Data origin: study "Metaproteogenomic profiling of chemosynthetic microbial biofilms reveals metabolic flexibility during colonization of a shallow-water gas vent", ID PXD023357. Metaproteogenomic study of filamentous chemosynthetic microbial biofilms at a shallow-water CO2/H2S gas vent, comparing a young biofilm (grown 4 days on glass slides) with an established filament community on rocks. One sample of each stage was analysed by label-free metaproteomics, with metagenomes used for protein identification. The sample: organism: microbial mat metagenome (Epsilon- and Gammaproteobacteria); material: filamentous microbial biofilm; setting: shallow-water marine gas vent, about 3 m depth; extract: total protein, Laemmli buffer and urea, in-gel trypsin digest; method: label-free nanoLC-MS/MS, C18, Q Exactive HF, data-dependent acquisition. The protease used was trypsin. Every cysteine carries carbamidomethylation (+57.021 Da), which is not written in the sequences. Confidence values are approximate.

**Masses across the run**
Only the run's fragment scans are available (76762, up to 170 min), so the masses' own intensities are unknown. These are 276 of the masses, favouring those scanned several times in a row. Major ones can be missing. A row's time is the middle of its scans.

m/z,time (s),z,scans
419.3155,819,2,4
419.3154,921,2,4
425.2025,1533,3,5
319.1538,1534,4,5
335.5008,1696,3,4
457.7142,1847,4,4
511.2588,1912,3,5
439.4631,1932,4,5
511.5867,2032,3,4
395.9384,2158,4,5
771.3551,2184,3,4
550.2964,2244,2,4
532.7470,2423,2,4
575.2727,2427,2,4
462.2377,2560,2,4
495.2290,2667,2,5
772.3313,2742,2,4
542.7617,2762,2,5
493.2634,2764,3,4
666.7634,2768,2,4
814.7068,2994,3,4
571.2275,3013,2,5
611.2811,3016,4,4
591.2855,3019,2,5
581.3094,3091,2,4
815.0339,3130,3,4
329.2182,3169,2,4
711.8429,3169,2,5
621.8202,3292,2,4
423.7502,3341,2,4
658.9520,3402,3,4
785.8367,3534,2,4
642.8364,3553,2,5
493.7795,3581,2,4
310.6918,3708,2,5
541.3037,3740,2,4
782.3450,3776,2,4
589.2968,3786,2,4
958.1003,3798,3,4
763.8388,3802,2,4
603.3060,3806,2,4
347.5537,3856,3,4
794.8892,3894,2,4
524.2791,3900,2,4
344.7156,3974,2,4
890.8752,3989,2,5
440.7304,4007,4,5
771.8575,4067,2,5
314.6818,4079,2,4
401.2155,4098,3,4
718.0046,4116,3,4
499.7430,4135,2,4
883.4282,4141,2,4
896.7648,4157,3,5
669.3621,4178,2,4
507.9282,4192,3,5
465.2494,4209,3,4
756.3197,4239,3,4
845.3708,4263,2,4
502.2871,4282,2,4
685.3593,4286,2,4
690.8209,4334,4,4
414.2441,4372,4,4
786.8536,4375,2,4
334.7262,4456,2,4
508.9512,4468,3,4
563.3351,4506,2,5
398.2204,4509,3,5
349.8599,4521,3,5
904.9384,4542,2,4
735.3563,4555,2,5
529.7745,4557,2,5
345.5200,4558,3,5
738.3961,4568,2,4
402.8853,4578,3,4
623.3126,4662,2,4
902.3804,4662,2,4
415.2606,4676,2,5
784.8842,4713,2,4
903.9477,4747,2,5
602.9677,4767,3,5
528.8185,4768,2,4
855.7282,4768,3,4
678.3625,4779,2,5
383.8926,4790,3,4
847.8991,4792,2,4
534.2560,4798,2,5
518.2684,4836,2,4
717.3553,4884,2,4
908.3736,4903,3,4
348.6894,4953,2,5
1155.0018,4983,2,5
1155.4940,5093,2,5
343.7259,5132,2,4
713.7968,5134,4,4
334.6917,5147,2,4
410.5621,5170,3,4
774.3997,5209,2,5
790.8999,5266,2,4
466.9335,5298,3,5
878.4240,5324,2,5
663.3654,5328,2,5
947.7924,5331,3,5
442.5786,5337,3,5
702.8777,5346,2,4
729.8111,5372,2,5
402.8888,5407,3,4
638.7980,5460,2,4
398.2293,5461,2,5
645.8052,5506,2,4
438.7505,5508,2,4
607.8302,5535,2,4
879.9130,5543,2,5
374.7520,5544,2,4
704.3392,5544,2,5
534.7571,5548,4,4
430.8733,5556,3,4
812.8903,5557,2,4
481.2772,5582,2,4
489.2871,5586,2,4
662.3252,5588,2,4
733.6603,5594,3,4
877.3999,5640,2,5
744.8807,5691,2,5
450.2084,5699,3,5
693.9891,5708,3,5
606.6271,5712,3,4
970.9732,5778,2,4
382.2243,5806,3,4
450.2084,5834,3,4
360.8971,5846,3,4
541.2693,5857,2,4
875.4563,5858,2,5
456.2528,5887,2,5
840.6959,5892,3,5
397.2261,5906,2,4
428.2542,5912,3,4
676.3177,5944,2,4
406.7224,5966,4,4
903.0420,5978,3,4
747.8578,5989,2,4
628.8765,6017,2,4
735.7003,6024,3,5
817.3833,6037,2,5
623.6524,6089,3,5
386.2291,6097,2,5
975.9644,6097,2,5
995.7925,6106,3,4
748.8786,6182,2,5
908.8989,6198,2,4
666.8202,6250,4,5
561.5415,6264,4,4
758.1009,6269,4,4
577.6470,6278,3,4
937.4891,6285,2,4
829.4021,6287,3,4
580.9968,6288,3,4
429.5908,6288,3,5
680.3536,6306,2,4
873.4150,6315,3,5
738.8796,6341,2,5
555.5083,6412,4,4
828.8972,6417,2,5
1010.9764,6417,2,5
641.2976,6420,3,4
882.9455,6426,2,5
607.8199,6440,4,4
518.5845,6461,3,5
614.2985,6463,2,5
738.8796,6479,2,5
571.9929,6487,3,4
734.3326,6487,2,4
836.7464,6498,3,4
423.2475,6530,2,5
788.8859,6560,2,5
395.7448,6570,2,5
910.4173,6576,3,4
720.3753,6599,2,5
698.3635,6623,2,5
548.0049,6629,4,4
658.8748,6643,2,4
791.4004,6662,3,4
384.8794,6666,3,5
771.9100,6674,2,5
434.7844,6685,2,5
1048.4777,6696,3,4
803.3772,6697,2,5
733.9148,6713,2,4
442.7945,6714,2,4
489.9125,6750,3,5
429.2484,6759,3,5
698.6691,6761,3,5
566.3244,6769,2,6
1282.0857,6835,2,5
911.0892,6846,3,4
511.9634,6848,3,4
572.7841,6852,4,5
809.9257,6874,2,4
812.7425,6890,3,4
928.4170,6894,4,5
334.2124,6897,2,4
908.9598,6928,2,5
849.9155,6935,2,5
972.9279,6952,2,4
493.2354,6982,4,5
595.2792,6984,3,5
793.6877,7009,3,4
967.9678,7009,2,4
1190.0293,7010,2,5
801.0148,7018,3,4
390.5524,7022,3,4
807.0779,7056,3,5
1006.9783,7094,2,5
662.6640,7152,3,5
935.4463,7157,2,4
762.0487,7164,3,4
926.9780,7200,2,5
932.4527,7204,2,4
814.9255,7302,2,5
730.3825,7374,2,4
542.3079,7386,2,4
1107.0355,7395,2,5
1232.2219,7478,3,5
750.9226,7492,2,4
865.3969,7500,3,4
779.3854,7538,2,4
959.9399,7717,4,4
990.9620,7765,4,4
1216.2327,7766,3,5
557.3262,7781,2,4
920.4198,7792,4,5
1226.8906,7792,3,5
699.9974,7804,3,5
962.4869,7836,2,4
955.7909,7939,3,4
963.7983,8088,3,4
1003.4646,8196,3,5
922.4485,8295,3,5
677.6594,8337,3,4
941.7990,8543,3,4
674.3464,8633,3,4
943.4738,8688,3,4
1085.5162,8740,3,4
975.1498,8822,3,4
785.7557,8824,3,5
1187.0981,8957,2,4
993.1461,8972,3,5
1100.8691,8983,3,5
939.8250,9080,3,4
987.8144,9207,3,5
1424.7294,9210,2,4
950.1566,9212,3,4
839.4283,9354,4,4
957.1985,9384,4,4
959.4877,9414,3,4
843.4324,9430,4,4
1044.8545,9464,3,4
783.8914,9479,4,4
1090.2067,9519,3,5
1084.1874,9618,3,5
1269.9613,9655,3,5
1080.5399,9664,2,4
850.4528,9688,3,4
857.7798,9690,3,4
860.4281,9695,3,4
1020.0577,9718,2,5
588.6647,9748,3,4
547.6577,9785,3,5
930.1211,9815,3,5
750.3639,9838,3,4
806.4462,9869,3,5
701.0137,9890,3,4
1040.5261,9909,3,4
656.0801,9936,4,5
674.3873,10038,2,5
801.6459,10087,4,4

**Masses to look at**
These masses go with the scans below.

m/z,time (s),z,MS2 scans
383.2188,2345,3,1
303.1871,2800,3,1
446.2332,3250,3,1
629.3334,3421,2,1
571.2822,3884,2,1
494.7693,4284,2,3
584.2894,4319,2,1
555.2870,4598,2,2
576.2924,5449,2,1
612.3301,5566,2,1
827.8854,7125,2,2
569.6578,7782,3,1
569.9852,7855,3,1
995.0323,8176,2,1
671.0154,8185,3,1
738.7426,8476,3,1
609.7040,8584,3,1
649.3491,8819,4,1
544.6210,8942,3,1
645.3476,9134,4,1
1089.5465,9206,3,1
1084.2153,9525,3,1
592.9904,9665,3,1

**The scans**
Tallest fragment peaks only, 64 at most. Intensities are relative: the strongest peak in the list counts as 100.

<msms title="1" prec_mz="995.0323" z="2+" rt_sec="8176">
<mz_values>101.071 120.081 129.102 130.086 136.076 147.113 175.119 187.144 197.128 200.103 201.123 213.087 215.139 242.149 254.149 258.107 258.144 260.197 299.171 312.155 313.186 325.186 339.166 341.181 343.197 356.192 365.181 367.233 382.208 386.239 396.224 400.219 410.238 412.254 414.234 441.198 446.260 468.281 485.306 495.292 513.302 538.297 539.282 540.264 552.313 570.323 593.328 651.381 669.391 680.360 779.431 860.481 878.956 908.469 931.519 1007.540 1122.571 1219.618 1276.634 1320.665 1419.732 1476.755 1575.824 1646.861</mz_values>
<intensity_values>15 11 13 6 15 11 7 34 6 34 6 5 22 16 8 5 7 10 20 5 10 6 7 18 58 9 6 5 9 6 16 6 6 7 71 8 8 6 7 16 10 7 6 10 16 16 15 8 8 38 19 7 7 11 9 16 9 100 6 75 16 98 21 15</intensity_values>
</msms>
Interpretation: TIQAVGVTPDVEVSFGEIK
Posterior probability: 99%
Ion assignments: 147.113 y1+, 260.197 y2+, 446.260 y4+, 593.328 y5+, 680.360 y6+, 779.431 y7+, 908.469 y8+, 1007.540 y9+, 1122.571 y10+, 1219.618 y11+, 1320.665 y12+, 1419.732 y13+, 1476.755 y14+, 1575.824 y15+, 1646.861 y16+, 215.139 b2+, 343.197 b3+, 414.234 b4+, 513.302 b5+, 570.323 b6+, 669.391 b7+, 129.102 y1-H2O+, 130.086 y1-NH3+, 878.956 y17-H2O++, 197.128 b2-H2O+, 325.186 b3-H2O+, 396.224 b4-H2O+, 495.292 b5-H2O+, 552.313 b6-H2O+, 651.381 b7-H2O+, 187.144 a2+, 386.239 a4+, 485.306 a5+, 200.103 internal-QA, 201.123 internal-VT, 213.087 internal-PD, 242.149 internal-IQ, 258.144 internal-GVT, 299.171 internal-QAV, 312.155 internal-PDV, 313.186 internal-IQA, 356.192 internal-QAVG, 412.254 internal-IQAV, 441.198 internal-PDVE, 540.264 internal-PDVEV, 101.071 immonium Q, 120.081 immonium F

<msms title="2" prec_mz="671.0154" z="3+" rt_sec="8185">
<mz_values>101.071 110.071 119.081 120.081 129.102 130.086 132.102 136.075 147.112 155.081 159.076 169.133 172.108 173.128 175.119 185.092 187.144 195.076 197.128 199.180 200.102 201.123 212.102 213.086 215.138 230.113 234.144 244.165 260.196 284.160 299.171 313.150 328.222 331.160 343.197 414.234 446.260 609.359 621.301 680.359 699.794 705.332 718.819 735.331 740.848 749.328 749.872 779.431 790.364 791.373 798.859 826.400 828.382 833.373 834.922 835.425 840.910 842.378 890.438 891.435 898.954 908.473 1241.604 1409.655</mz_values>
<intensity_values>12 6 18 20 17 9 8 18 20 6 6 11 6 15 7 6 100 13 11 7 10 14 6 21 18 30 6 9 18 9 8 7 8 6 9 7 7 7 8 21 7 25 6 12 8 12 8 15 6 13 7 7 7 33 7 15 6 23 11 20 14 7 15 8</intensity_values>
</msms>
Compared with scan 1, the neutral mass is about 21.97 Da heavier. Recurring here: scan 1's b3+, b4+, y1+, y2+, y4+, y6+, y7+ and y8+. Shifted by that mass: scan 1's y11+ to 1241.604.
Interpretation: TIQAVGVTPDVEVSFGEIK plus a sodium ion in place of a proton (+21.982 Da), site not determined
Posterior probability: 90%
Ion assignments: 147.112 y1+, 260.196 y2+, 446.260 y4+, 680.359 y6+, 779.431 y7+, 908.473 y8+, 1241.604 y11+, 621.301 y11++, 749.872 y14++, 834.922 y16++, 898.954 y17++, 215.138 b2+, 343.197 b3+, 414.234 b4+, 129.102 y1-H2O+, 130.086 y1-NH3+, 890.438 y17-NH3++, 197.128 b2-H2O+, 187.144 a2+, 172.108 internal-QA-CO, 173.128 internal-VT-CO, 200.102 internal-QA, 201.123 internal-VT, 299.171 internal-QAV, 101.071 immonium Q, 120.081 immonium F

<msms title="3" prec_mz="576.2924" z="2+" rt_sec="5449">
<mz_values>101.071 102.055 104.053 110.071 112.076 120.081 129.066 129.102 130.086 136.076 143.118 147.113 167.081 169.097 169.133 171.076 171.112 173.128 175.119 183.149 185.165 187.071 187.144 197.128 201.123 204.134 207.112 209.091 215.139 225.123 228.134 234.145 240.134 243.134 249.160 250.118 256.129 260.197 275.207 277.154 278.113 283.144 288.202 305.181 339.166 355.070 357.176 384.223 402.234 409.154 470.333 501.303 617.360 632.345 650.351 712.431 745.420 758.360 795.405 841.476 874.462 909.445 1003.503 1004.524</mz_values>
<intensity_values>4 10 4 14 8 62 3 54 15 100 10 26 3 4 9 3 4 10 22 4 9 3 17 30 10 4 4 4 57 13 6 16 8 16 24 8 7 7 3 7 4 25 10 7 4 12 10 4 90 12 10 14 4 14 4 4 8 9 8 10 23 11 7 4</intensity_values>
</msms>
Interpretation: (+42.01)-SLNYMVPASK
Posterior probability: 99%
Ion assignments: 147.113 y1+, 234.145 y2+, 305.181 y3+, 402.234 y4+, 501.303 y5+, 632.345 y6+, 795.405 y7+, 909.445 y8+, 243.134 b2+, 357.176 b3+, 129.102 y1-H2O+, 130.086 y1-NH3+, 384.223 y4-H2O+, 1004.524 y9-H2O+, 225.123 b2-H2O+, 339.166 b3-H2O+, 102.055 a1+, 215.139 a2+, 169.097 internal-PA, 169.133 internal-VP-CO, 197.128 internal-VP, 228.134 internal-LN, 250.118 internal-NY-CO, 256.129 internal-PAS, 278.113 internal-NY, 409.154 internal-NYM, 104.053 immonium M, 136.076 immonium Y

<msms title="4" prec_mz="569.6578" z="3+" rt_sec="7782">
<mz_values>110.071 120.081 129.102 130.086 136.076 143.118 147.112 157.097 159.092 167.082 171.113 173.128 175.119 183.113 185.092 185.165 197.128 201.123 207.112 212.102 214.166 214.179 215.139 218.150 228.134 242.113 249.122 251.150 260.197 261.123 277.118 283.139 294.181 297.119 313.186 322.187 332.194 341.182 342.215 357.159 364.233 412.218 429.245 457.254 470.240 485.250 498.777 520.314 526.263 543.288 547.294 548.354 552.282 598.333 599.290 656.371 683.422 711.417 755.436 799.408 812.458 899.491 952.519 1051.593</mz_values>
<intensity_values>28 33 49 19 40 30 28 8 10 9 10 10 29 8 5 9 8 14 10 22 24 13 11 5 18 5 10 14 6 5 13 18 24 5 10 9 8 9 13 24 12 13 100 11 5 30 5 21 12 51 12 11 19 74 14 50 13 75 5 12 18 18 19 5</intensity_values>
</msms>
Interpretation: YALHLIPSGVLNPNAK
Posterior probability: 99%
Ion assignments: 147.112 y1+, 218.150 y2+, 332.194 y3+, 429.245 y4+, 543.288 y5+, 656.371 y6+, 755.436 y7+, 812.458 y8+, 899.491 y9+, 498.777 y10++, 485.250 b4+, 598.333 b5+, 711.417 b6+, 952.519 b9+, 1051.593 b10+, 129.102 y1-H2O+, 130.086 y1-NH3+, 201.123 y2-NH3+, 412.218 y4-NH3+, 526.263 y5-NH3+, 207.112 a2+, 457.254 a4+, 683.422 a6+, 157.097 internal-GV, 167.082 internal-PS-H2O, 185.092 internal-PS, 212.102 internal-NP, 228.134 internal-LN, 242.113 internal-PSG, 251.150 internal-LH, 283.139 internal-PNA, 322.187 internal-ALH, 341.182 internal-PSGV, 364.233 internal-LHL, 110.071 immonium H, 136.076 immonium Y

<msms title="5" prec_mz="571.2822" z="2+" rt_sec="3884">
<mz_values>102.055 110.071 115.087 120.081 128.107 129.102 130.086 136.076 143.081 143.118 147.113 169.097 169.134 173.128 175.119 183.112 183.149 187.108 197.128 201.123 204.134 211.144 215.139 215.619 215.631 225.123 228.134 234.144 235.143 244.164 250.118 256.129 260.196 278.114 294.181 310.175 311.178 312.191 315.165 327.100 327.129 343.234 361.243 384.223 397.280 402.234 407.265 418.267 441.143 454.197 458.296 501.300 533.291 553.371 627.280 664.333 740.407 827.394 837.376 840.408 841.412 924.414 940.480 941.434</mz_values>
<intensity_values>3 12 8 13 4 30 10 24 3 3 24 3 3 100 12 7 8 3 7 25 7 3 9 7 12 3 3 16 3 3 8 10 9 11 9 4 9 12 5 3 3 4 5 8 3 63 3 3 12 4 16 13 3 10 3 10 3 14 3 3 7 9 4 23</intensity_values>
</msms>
Compared with scan 3, this peptide measures about 10.02 Da lighter. Shared peaks include that scan's y1+, y2+, y4+ and y5+.
Interpretation: SLNYM(+31.99)VPASK
Posterior probability: 90%
Ion assignments: 147.113 y1+, 234.144 y2+, 402.234 y4+, 501.300 y5+, 664.333 y6+, 827.394 y7+, 941.434 y8+, 201.123 b2+, 315.165 b3+, 837.376 b7+, 129.102 y1-H2O+, 130.086 y1-NH3+, 384.223 y4-H2O+, 924.414 y8-NH3+, 183.112 b2-H2O+, 173.128 a2+, 169.097 internal-PA, 169.134 internal-VP-CO, 197.128 internal-VP, 228.134 internal-LN, 250.118 internal-NY-CO, 256.129 internal-PAS, 278.114 internal-NY, 327.100 internal-YM(+31.99), 441.143 internal-NYM(+31.99), 136.076 immonium Y

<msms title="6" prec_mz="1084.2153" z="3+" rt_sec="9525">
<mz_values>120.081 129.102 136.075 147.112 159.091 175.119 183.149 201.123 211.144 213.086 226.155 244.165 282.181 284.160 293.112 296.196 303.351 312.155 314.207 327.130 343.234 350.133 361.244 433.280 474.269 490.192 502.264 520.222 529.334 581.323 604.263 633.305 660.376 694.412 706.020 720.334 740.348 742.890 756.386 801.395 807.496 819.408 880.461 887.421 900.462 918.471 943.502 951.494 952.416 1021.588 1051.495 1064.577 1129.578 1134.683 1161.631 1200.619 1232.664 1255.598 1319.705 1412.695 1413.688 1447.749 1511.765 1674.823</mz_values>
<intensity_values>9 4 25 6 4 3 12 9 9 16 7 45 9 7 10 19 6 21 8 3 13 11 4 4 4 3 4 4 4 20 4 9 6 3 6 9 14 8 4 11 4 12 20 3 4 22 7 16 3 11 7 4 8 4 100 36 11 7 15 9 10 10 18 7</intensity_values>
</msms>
Interpretation: LSLFPFHTWAPDVYEGASAPLAGYMSVVPK
Posterior probability: 99%
Ion assignments: 147.112 y1+, 244.165 y2+, 343.234 y3+, 529.334 y5+, 660.376 y6+, 880.461 y8+, 951.494 y9+, 1064.577 y10+, 1161.631 y11+, 581.323 y11++, 1232.664 y12+, 1319.705 y13+, 1447.749 y15+, 201.123 b2+, 314.207 b3+, 943.502 b8+, 1129.578 b9+, 1200.619 b10+, 1412.695 b12+, 1511.765 b13+, 756.386 b13++, 1674.823 b14+, 129.102 y1-H2O+, 226.155 y2-H2O+, 296.196 b3-H2O+, 183.149 internal-PL-CO, 211.144 internal-PL, 213.086 internal-PD, 282.181 internal-APL, 293.112 internal-YE, 312.155 internal-PDV, 350.133 internal-YEG, 502.264 internal-PLAGY, 604.263 internal-PDVYE, 633.305 internal-PLAGYM, 740.348 internal-PFHTWA, 120.081 immonium F, 136.075 immonium Y, 159.091 immonium W, 1413.688 b12+ isotope

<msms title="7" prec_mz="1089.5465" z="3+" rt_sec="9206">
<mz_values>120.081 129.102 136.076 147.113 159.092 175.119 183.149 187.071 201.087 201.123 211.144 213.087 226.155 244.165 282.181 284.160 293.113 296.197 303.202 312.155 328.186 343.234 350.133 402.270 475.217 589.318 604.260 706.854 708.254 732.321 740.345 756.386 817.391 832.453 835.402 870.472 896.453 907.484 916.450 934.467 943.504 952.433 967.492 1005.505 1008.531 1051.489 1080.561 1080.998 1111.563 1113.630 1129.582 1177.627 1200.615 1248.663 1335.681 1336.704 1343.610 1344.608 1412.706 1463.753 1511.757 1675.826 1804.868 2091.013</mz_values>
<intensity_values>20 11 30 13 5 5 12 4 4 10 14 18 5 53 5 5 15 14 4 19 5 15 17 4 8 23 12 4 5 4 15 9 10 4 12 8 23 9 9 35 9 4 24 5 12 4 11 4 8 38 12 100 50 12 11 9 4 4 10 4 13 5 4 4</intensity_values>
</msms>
Relative to scan 6, this peptide measures about 15.99 Da heavier. The peaks in common include scan 6's b9+, b10+, b12+, b13+, b13++, y1+, y2+ and y3+. Shifted by that mass, divided by the ion's charge: that scan's y8+ to 896.453, y9+ to 967.492, y11+ to 1177.627, y11++ to 589.318, y12+ to 1248.663.
Interpretation: LSLFPFHTWAPDVYEGASAPLAGYM(+15.99)SVVPK
Posterior probability: 99%
Ion assignments: 147.113 y1+, 244.165 y2+, 343.234 y3+, 896.453 y8+, 967.492 y9+, 1177.627 y11+, 589.318 y11++, 1248.663 y12+, 1463.753 y15+, 201.123 b2+, 943.504 b8+, 1129.582 b9+, 1200.615 b10+, 1412.706 b12+, 706.854 b12++, 1511.757 b13+, 756.386 b13++, 129.102 y1-H2O+, 226.155 y2-H2O+, 832.453 y8-CH4SO+, 1113.630 y11-CH4SO+, 296.197 b3-H2O+, 1111.563 b9-H2O+, 183.149 internal-PL-CO, 187.071 internal-EG, 211.144 internal-PL, 213.087 internal-PD, 282.181 internal-APL, 293.113 internal-YE, 312.155 internal-PDV, 350.133 internal-YEG, 475.217 internal-PDVY, 604.260 internal-PDVYE, 120.081 immonium F, 136.076 immonium Y, 159.092 immonium W

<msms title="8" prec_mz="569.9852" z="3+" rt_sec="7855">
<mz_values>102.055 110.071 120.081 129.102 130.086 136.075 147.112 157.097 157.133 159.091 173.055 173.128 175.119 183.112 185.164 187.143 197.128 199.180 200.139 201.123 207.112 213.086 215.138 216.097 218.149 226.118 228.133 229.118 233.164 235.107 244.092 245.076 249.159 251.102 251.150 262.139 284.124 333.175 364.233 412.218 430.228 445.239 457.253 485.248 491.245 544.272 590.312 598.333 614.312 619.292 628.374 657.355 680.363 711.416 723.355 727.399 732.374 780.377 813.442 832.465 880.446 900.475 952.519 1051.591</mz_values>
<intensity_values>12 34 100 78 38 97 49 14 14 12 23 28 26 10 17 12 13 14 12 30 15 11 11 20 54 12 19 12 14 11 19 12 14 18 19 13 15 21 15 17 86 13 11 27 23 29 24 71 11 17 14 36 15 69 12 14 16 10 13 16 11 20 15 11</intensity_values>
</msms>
Compared with scan 4, the neutral mass is about 0.98 Da heavier. Recurring here: that scan's b4+, b5+, b6+, b9+, b10+, y1+ and y2+. Shifted by that mass: that scan's y3+ to 333.175, y4+ to 430.228, y5+ to 544.272, y6+ to 657.355, y8+ to 813.442.
Interpretation: YALHLIPSGVLNPN(+0.98)AK
Posterior probability: 99%
Ion assignments: 147.112 y1+, 218.149 y2+, 333.175 y3+, 430.228 y4+, 544.272 y5+, 657.355 y6+, 813.442 y8+, 900.475 y9+, 235.107 b2+, 485.248 b4+, 598.333 b5+, 711.416 b6+, 952.519 b9+, 1051.591 b10+, 129.102 y1-H2O+, 130.086 y1-NH3+, 200.139 y2-H2O+, 201.123 y2-NH3+, 412.218 y4-H2O+, 207.112 a2+, 457.253 a4+, 157.097 internal-GV, 213.086 internal-PN(+0.98), 228.133 internal-LN, 251.150 internal-LH, 284.124 internal-PN(+0.98)A, 364.233 internal-LHL, 110.071 immonium H, 136.075 immonium Y

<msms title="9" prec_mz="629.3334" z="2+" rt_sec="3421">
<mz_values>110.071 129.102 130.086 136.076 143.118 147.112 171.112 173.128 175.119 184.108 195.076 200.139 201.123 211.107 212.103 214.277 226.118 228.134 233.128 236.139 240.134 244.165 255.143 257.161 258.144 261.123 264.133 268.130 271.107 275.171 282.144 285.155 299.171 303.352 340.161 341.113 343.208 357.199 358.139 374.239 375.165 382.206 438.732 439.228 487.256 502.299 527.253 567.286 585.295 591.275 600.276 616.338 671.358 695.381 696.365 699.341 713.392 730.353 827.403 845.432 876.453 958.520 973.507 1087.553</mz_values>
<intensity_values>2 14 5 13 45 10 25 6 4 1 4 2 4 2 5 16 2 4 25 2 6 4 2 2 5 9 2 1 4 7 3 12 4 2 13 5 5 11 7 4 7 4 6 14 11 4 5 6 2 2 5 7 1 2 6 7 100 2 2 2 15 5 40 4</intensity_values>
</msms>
Interpretation: GINPYPNQVQK
Posterior probability: 99%
Ion assignments: 147.112 y1+, 275.171 y2+, 374.239 y3+, 502.299 y4+, 616.338 y5+, 713.392 y6+, 357.199 y6++, 876.453 y7+, 438.732 y7++, 973.507 y8+, 487.256 y8++, 1087.553 y9+, 171.112 b2+, 285.155 b3+, 382.206 b4+, 129.102 y1-H2O+, 130.086 y1-NH3+, 258.144 y2-NH3+, 696.365 y6-NH3+, 268.130 b3-NH3+, 143.118 a2+, 257.161 a3+, 184.108 internal-NP-CO, 200.139 internal-IN-CO, 212.103 internal-NP, 228.134 internal-IN, 233.128 internal-PY-CO, 261.123 internal-PY, 340.161 internal-PNQ, 375.165 internal-NPY, 439.228 internal-PNQV, 567.286 internal-PNQVQ, 600.276 internal-PYPNQ, 699.341 internal-PYPNQV, 136.076 immonium Y

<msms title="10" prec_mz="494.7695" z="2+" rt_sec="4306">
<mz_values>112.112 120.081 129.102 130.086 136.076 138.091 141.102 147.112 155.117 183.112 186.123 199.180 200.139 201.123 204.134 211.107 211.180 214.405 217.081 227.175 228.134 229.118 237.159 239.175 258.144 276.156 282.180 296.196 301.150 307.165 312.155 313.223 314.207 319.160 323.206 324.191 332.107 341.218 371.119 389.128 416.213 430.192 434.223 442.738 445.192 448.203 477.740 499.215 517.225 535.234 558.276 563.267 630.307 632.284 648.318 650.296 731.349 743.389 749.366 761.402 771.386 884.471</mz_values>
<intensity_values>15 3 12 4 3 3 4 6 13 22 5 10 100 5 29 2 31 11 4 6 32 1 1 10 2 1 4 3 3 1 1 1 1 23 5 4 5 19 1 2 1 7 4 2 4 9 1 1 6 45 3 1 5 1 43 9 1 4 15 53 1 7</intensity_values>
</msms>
Interpretation: NLLLSEDGK
Posterior probability: 99%
Ion assignments: 147.112 y1+, 204.134 y2+, 319.160 y3+, 448.203 y4+, 535.234 y5+, 648.318 y6+, 761.402 y7+, 228.134 b2+, 341.218 b3+, 129.102 y1-H2O+, 130.086 y1-NH3+, 186.123 y2-H2O+, 301.150 y3-H2O+, 430.192 y4-H2O+, 517.225 y5-H2O+, 630.307 y6-H2O+, 743.389 y7-H2O+, 211.107 b2-NH3+, 323.206 b3-H2O+, 324.191 b3-NH3+, 200.139 a2+, 313.223 a3+, 183.112 internal-LS-H2O, 199.180 internal-LL-CO, 201.123 internal-LS, 217.081 internal-SE, 227.175 internal-LL, 296.196 internal-LLS-H2O, 314.207 internal-LLS, 332.107 internal-SED, 389.128 internal-SEDG, 445.192 internal-LSED

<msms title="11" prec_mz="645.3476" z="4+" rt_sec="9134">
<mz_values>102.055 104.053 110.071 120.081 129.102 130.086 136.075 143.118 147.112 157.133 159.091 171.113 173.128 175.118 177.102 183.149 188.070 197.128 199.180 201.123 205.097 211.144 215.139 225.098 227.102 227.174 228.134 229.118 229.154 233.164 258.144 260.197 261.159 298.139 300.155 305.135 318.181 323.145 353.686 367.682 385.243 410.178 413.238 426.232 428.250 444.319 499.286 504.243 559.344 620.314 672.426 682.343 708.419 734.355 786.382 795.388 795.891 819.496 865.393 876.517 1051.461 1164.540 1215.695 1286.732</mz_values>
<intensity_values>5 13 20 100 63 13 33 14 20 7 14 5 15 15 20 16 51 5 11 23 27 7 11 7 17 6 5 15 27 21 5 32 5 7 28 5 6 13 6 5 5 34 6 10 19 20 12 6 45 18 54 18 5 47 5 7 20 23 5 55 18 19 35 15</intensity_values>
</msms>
Interpretation: not identified

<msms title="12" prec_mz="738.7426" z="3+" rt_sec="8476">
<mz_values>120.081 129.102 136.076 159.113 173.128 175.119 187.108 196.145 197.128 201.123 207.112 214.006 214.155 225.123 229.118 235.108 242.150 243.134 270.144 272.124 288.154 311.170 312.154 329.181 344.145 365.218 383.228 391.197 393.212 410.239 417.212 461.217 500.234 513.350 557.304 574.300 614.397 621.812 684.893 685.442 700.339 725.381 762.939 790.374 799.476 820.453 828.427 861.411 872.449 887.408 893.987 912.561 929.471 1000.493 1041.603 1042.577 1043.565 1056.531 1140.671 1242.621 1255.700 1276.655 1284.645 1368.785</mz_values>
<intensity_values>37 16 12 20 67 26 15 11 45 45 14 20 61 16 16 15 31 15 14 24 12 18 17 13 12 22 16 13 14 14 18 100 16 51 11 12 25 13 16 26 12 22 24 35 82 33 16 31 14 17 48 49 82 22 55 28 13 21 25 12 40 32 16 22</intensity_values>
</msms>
Interpretation: QLSVFN(+0.98)GVLDVEINATPIKR
Posterior probability: 99%
Ion assignments: 175.119 y1+, 513.350 y4+, 614.397 y5+, 799.476 y7+, 912.561 y8+, 1041.603 y9+, 1140.671 y10+, 1255.700 y11+, 1368.785 y12+, 684.893 y12++, 762.939 y14++, 820.453 y15++, 893.987 y16++, 242.150 b2+, 329.181 b3+, 225.123 b2-NH3+, 311.170 b3-H2O+, 312.154 b3-NH3+, 410.239 b4-H2O+, 557.304 b5-H2O+, 828.427 b8-H2O+, 1056.531 b10-H2O+, 1284.645 b12-H2O+, 214.155 a2+, 159.113 internal-SV-CO, 173.128 internal-LS-CO, 187.108 internal-SV, 201.123 internal-LS, 229.118 internal-LD, 243.134 internal-EI, 270.144 internal-ATP, 272.124 internal-N(+0.98)GV, 344.145 internal-DVE, 383.228 internal-ATPI, 120.081 immonium F

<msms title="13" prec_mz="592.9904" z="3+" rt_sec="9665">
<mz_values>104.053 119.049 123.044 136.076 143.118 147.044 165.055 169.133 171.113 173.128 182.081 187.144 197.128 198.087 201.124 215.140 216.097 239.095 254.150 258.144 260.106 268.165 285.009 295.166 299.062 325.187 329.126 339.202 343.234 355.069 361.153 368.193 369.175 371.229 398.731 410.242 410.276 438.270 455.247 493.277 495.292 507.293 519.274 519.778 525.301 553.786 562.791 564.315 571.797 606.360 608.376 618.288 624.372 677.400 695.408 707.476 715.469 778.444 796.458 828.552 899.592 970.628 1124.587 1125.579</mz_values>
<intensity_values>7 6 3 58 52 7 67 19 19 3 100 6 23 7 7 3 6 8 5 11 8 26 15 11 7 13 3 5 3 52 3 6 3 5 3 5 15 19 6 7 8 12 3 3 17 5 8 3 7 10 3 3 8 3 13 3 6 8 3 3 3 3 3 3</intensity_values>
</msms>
Interpretation: GLPVAGLSVATMQSLGLY
Posterior probability: 90%
Ion assignments: 182.081 y1+, 295.166 y2+, 171.113 b2+, 268.165 b3+, 438.270 b5+, 495.292 b6+, 608.376 b7+, 695.408 b8+, 677.400 b8-H2O+, 143.118 a2+, 410.276 a5+, 169.133 internal-PV-CO, 173.128 internal-LS-CO, 197.128 internal-PV, 198.087 internal-QS-H2O, 201.124 internal-LS, 216.097 internal-QS, 258.144 internal-GLS, 260.106 internal-MQ, 325.187 internal-PVAG, 361.153 internal-TMQ, 371.229 internal-LSVA, 525.301 internal-PVAGLS, 104.053 immonium M, 136.076 immonium Y

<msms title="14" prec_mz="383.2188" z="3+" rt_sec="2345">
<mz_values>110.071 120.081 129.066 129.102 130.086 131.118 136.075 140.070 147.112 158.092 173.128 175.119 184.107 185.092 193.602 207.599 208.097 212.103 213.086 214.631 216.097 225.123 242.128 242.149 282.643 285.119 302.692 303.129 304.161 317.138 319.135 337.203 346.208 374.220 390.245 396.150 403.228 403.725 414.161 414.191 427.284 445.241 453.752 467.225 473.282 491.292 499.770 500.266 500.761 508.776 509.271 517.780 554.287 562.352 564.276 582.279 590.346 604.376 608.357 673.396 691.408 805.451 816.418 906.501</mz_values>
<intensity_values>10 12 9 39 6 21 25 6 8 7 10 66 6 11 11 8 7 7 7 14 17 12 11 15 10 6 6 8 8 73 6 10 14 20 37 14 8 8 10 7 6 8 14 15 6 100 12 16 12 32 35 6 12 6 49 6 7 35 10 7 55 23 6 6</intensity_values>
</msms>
Interpretation: IQTNSLTSKR
Posterior probability: 99%
Ion assignments: 175.119 y1+, 390.245 y3+, 491.292 y4+, 604.376 y5+, 302.692 y5++, 691.408 y6+, 346.208 y6++, 805.451 y7+, 403.228 y7++, 906.501 y8+, 453.752 y8++, 517.780 y9++, 242.149 b2+, 158.092 y1-NH3+, 473.282 y4-H2O+, 673.396 y6-H2O+, 337.203 y6-H2O++, 445.241 y8-NH3++, 508.776 y9-H2O++, 509.271 y9-NH3++, 225.123 b2-NH3+, 216.097 internal-TN, 285.119 internal-TNS-H2O, 303.129 internal-TNS

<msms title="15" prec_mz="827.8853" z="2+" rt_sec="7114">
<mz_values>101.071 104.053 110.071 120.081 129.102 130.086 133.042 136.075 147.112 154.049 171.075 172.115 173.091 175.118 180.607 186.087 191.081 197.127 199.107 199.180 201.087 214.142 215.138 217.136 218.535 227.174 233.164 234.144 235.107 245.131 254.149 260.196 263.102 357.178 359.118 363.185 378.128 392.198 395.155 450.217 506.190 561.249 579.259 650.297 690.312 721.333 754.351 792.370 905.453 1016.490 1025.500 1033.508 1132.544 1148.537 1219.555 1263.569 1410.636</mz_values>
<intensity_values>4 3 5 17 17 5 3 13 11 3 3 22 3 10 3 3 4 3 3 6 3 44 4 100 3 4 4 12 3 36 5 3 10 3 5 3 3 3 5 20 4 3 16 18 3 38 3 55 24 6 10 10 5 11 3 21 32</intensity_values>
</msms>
Interpretation: MIFDDQLAAAESESK
Posterior probability: 99%
Ion assignments: 147.112 y1+, 234.144 y2+, 363.185 y3+, 450.217 y4+, 579.259 y5+, 650.297 y6+, 721.333 y7+, 792.370 y8+, 905.453 y9+, 1033.508 y10+, 1148.537 y11+, 1263.569 y12+, 1410.636 y13+, 245.131 b2+, 392.198 b3+, 129.102 y1-H2O+, 130.086 y1-NH3+, 561.249 y5-H2O+, 1016.490 y10-NH3+, 217.136 a2+, 173.091 internal-AE-CO, 201.087 internal-AE, 235.107 internal-FD-CO, 263.102 internal-FD, 357.178 internal-DQL, 359.118 internal-DDQ, 378.128 internal-FDD, 101.071 immonium Q, 104.053 immonium M, 120.081 immonium F

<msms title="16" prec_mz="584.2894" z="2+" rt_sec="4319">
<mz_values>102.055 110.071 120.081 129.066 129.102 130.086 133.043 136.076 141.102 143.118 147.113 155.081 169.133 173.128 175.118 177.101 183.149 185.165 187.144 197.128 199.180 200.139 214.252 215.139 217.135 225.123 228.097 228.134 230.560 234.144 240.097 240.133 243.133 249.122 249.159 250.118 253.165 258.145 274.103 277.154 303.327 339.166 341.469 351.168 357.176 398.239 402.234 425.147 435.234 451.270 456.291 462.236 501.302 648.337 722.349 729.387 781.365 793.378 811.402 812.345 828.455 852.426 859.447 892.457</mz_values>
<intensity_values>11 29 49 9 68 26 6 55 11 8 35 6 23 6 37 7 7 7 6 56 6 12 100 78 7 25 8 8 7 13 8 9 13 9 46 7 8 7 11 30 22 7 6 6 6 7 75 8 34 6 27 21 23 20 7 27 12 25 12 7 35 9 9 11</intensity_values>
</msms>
Compared with scan 3, the neutral mass is about 15.99 Da heavier. Recurring here: scan 3's b2+, b3+, y1+, y2+, y4+ and y5+. Shifted by that mass: that scan's y6+ to 648.337, y7+ to 811.402.
Interpretation: (+42.01)-SLNYM(+15.99)VPASK
Posterior probability: 99%
Ion assignments: 147.113 y1+, 234.144 y2+, 402.234 y4+, 501.302 y5+, 648.337 y6+, 811.402 y7+, 243.133 b2+, 357.176 b3+, 129.102 y1-H2O+, 130.086 y1-NH3+, 225.123 b2-H2O+, 339.166 b3-H2O+, 102.055 a1+, 215.139 a2+, 425.147 internal-NYM(+15.99), 136.076 immonium Y

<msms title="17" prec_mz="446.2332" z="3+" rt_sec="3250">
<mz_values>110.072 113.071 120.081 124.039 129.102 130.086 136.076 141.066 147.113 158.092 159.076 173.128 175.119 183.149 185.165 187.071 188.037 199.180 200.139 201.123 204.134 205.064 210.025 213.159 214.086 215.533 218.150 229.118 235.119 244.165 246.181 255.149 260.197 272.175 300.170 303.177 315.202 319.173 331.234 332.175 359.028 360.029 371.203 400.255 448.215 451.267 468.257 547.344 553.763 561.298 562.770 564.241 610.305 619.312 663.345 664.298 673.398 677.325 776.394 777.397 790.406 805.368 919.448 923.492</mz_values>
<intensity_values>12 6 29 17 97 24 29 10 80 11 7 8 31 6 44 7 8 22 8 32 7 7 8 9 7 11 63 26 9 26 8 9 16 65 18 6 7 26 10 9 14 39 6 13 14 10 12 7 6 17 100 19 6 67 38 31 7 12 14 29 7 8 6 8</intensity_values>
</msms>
Interpretation: VLYREDIEGSR
Posterior probability: 98%
Ion assignments: 175.119 y1+, 319.173 y3+, 448.215 y4+, 561.298 y5+, 805.368 y7+, 562.770 y9++, 619.312 y10++, 213.159 b2+, 776.394 b6+, 158.092 y1-NH3+, 553.763 y9-H2O++, 610.305 y10-H2O++, 185.165 a2+, 564.241 internal-YRED, 136.076 immonium Y

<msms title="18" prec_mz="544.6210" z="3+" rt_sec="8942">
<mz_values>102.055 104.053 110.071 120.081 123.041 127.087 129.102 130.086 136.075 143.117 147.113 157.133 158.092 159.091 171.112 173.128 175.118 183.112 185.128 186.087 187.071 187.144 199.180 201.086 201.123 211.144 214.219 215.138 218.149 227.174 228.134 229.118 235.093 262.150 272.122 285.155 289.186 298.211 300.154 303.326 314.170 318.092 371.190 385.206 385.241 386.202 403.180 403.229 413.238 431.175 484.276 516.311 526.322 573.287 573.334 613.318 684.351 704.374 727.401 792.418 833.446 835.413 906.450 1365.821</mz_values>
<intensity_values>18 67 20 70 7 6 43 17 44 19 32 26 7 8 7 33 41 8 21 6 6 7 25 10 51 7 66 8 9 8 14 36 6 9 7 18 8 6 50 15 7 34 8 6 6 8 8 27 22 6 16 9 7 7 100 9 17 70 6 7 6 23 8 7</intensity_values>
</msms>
Interpretation: LDAILAEAMMGINAAK
Posterior probability: 99%
Ion assignments: 147.113 y1+, 218.149 y2+, 289.186 y3+, 403.229 y4+, 516.311 y5+, 573.334 y6+, 704.374 y7+, 835.413 y8+, 906.450 y9+, 229.118 b2+, 300.154 b3+, 413.238 b4+, 526.322 b5+, 129.102 y1-H2O+, 130.086 y1-NH3+, 386.202 y4-NH3+, 201.123 a2+, 385.241 a4+, 143.117 internal-GI-CO, 157.133 internal-AI-CO, 158.092 internal-NA-CO, 171.112 internal-GI, 185.128 internal-AI, 186.087 internal-NA, 187.071 internal-DA, 199.180 internal-IL-CO, 201.086 internal-AE, 227.174 internal-IL, 228.134 internal-IN, 272.122 internal-AEA, 285.155 internal-GIN, 298.211 internal-AIL, 314.170 internal-LAE, 385.206 internal-LAEA, 102.055 immonium E, 104.053 immonium M

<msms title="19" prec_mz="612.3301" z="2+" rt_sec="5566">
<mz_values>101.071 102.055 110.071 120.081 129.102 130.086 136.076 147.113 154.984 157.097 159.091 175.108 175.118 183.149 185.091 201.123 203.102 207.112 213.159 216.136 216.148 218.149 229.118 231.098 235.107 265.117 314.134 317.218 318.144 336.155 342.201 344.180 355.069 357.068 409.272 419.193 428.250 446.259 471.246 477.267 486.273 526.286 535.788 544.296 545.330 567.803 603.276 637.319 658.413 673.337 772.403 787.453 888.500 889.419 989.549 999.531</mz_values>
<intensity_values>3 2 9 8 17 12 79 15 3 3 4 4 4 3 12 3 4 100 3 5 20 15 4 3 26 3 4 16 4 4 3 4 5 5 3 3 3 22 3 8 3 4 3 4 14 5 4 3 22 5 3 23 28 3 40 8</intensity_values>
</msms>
Interpretation: AYTTELVEVAK
Posterior probability: 99%
Ion assignments: 147.113 y1+, 218.149 y2+, 317.218 y3+, 446.259 y4+, 545.330 y5+, 658.413 y6+, 787.453 y7+, 888.500 y8+, 989.549 y9+, 235.107 b2+, 336.155 b3+, 129.102 y1-H2O+, 130.086 y1-NH3+, 201.123 y2-NH3+, 428.250 y4-H2O+, 486.273 y9-H2O++, 567.803 y10-H2O++, 318.144 b3-H2O+, 419.193 b4-H2O+, 207.112 a2+, 175.108 internal-TT-CO, 185.091 internal-TT-H2O, 203.102 internal-TT, 213.159 internal-LV, 229.118 internal-VE, 231.098 internal-TE, 265.117 internal-YT, 342.201 internal-ELV, 344.180 internal-TEL, 471.246 internal-ELVE, 102.055 immonium E, 136.076 immonium Y

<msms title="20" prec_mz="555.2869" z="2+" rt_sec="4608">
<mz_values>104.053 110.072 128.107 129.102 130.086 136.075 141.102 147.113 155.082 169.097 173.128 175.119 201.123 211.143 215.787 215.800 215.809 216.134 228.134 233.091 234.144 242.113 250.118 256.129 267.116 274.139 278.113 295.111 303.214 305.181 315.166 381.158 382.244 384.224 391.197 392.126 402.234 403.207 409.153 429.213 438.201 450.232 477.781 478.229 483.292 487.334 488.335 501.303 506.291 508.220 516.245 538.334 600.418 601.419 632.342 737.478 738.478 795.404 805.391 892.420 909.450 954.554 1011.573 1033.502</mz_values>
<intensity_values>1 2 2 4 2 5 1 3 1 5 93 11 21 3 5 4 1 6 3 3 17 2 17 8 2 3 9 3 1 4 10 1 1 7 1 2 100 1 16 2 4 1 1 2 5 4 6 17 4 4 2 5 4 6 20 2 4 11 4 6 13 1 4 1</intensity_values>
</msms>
Against scan 5, this peptide measures about 31.99 Da lighter. Shared peaks include scan 5's b2+, b3+, y1+, y2+, y4+ and y5+. Moved by the same mass: scan 5's b7+ to 805.391, y6+ to 632.342, y7+ to 795.404, y8+ to 909.450.
Interpretation: SLNYMVPASK
Posterior probability: 99%
Ion assignments: 147.113 y1+, 234.144 y2+, 305.181 y3+, 402.234 y4+, 501.303 y5+, 632.342 y6+, 795.404 y7+, 909.450 y8+, 201.123 b2+, 315.166 b3+, 478.229 b4+, 805.391 b7+, 129.102 y1-H2O+, 130.086 y1-NH3+, 216.134 y2-H2O+, 384.224 y4-H2O+, 483.292 y5-H2O+, 892.420 y8-NH3+, 173.128 a2+, 450.232 a4+, 141.102 internal-PA-CO, 169.097 internal-PA, 228.134 internal-LN, 250.118 internal-NY-CO, 256.129 internal-PAS, 267.116 internal-YM-CO, 278.113 internal-NY, 295.111 internal-YM, 391.197 internal-LNY, 409.153 internal-NYM, 508.220 internal-NYMV, 104.053 immonium M, 136.075 immonium Y

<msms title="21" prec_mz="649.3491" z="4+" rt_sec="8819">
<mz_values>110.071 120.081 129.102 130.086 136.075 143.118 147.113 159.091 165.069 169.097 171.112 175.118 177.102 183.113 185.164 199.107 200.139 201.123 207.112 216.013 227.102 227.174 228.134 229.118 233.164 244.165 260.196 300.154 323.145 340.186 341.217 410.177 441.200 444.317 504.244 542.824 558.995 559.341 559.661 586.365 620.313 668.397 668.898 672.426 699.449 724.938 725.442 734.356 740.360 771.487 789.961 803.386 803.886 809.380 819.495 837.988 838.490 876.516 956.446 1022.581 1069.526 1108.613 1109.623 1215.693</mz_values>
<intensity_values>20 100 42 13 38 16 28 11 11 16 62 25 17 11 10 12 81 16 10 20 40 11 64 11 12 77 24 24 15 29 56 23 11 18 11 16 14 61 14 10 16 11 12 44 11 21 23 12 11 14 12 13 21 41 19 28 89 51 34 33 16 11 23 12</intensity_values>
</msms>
Interpretation: not identified

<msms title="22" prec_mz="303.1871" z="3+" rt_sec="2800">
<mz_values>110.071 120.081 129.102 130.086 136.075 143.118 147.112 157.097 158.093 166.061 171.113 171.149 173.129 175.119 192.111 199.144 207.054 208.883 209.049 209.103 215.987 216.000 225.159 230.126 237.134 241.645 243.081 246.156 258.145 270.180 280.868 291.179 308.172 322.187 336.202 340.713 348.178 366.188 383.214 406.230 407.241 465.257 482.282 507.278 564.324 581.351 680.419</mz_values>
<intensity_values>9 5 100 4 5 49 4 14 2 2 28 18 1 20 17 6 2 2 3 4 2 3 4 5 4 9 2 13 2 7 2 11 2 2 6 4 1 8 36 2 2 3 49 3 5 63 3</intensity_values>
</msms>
Interpretation: GVAVVVHAR
Posterior probability: 99%
Ion assignments: 175.119 y1+, 246.156 y2+, 383.214 y3+, 192.111 y3++, 482.282 y4+, 241.645 y4++, 581.351 y5+, 291.179 y5++, 680.419 y6+, 340.713 y6++, 157.097 b2+, 158.093 y1-NH3+, 366.188 y3-NH3+, 465.257 y4-NH3+, 564.324 y5-NH3+, 129.102 a2+, 143.118 internal-VA-CO, 171.113 internal-VA, 171.149 internal-VV-CO, 199.144 internal-VV, 209.103 internal-HA, 237.134 internal-VH, 270.180 internal-VAV, 308.172 internal-VHA, 336.202 internal-VVH, 407.241 internal-VVHA, 110.071 immonium H

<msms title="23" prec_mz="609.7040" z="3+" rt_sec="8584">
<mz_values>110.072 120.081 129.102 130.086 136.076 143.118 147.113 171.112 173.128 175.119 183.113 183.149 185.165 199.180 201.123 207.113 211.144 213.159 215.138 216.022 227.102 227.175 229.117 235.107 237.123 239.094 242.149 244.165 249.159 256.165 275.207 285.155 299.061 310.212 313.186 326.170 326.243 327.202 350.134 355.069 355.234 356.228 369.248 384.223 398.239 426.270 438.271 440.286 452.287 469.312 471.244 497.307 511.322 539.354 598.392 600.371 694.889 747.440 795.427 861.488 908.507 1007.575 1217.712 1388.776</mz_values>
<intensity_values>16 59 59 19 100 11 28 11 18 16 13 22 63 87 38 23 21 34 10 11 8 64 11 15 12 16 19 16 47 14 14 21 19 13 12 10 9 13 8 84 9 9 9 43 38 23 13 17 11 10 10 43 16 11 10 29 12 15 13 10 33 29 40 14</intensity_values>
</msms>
Interpretation: LIVIGNPLVLEEVYKK
Posterior probability: 99%
Ion assignments: 147.113 y1+, 275.207 y2+, 438.271 y3+, 795.427 y6+, 908.507 y7+, 1007.575 y8+, 1217.712 y10+, 1388.776 y12+, 694.889 y12++, 227.175 b2+, 326.243 b3+, 129.102 y1-H2O+, 130.086 y1-NH3+, 199.180 a2+, 285.155 internal-IGN, 310.212 internal-PLV, 384.223 internal-VIGN, 471.244 internal-VLEE, 136.076 immonium Y

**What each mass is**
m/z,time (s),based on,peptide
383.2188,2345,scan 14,IQTNSLTSKR
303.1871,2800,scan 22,GVAVVVHAR
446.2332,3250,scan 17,VLYREDIEGSR
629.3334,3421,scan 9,GINPYPNQVQK
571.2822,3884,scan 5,SLNYM(+31.99)VPASK
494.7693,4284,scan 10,NLLLSEDGK
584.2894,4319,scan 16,(+42.01)-SLNYM(+15.99)VPASK
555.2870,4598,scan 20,SLNYMVPASK
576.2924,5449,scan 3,(+42.01)-SLNYMVPASK
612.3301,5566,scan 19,AYTTELVEVAK
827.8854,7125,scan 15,MIFDDQLAAAESESK
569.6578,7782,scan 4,YALHLIPSGVLNPNAK
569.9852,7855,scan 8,YALHLIPSGVLNPN(+0.98)AK
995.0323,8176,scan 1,TIQAVGVTPDVEVSFGEIK
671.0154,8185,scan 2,"TIQAVGVTPDVEVSFGEIK plus a sodium ion in place of a proton (+21.982 Da), site not determined"
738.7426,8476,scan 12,QLSVFN(+0.98)GVLDVEINATPIKR
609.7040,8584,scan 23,LIVIGNPLVLEEVYKK
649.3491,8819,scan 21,unassigned
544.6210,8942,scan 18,LDAILAEAMMGINAAK
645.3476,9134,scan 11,unassigned
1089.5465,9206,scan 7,LSLFPFHTWAPDVYEGASAPLAGYM(+15.99)SVVPK
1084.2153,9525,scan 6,LSLFPFHTWAPDVYEGASAPLAGYMSVVPK
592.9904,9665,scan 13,GLPVAGLSVATMQSLGLY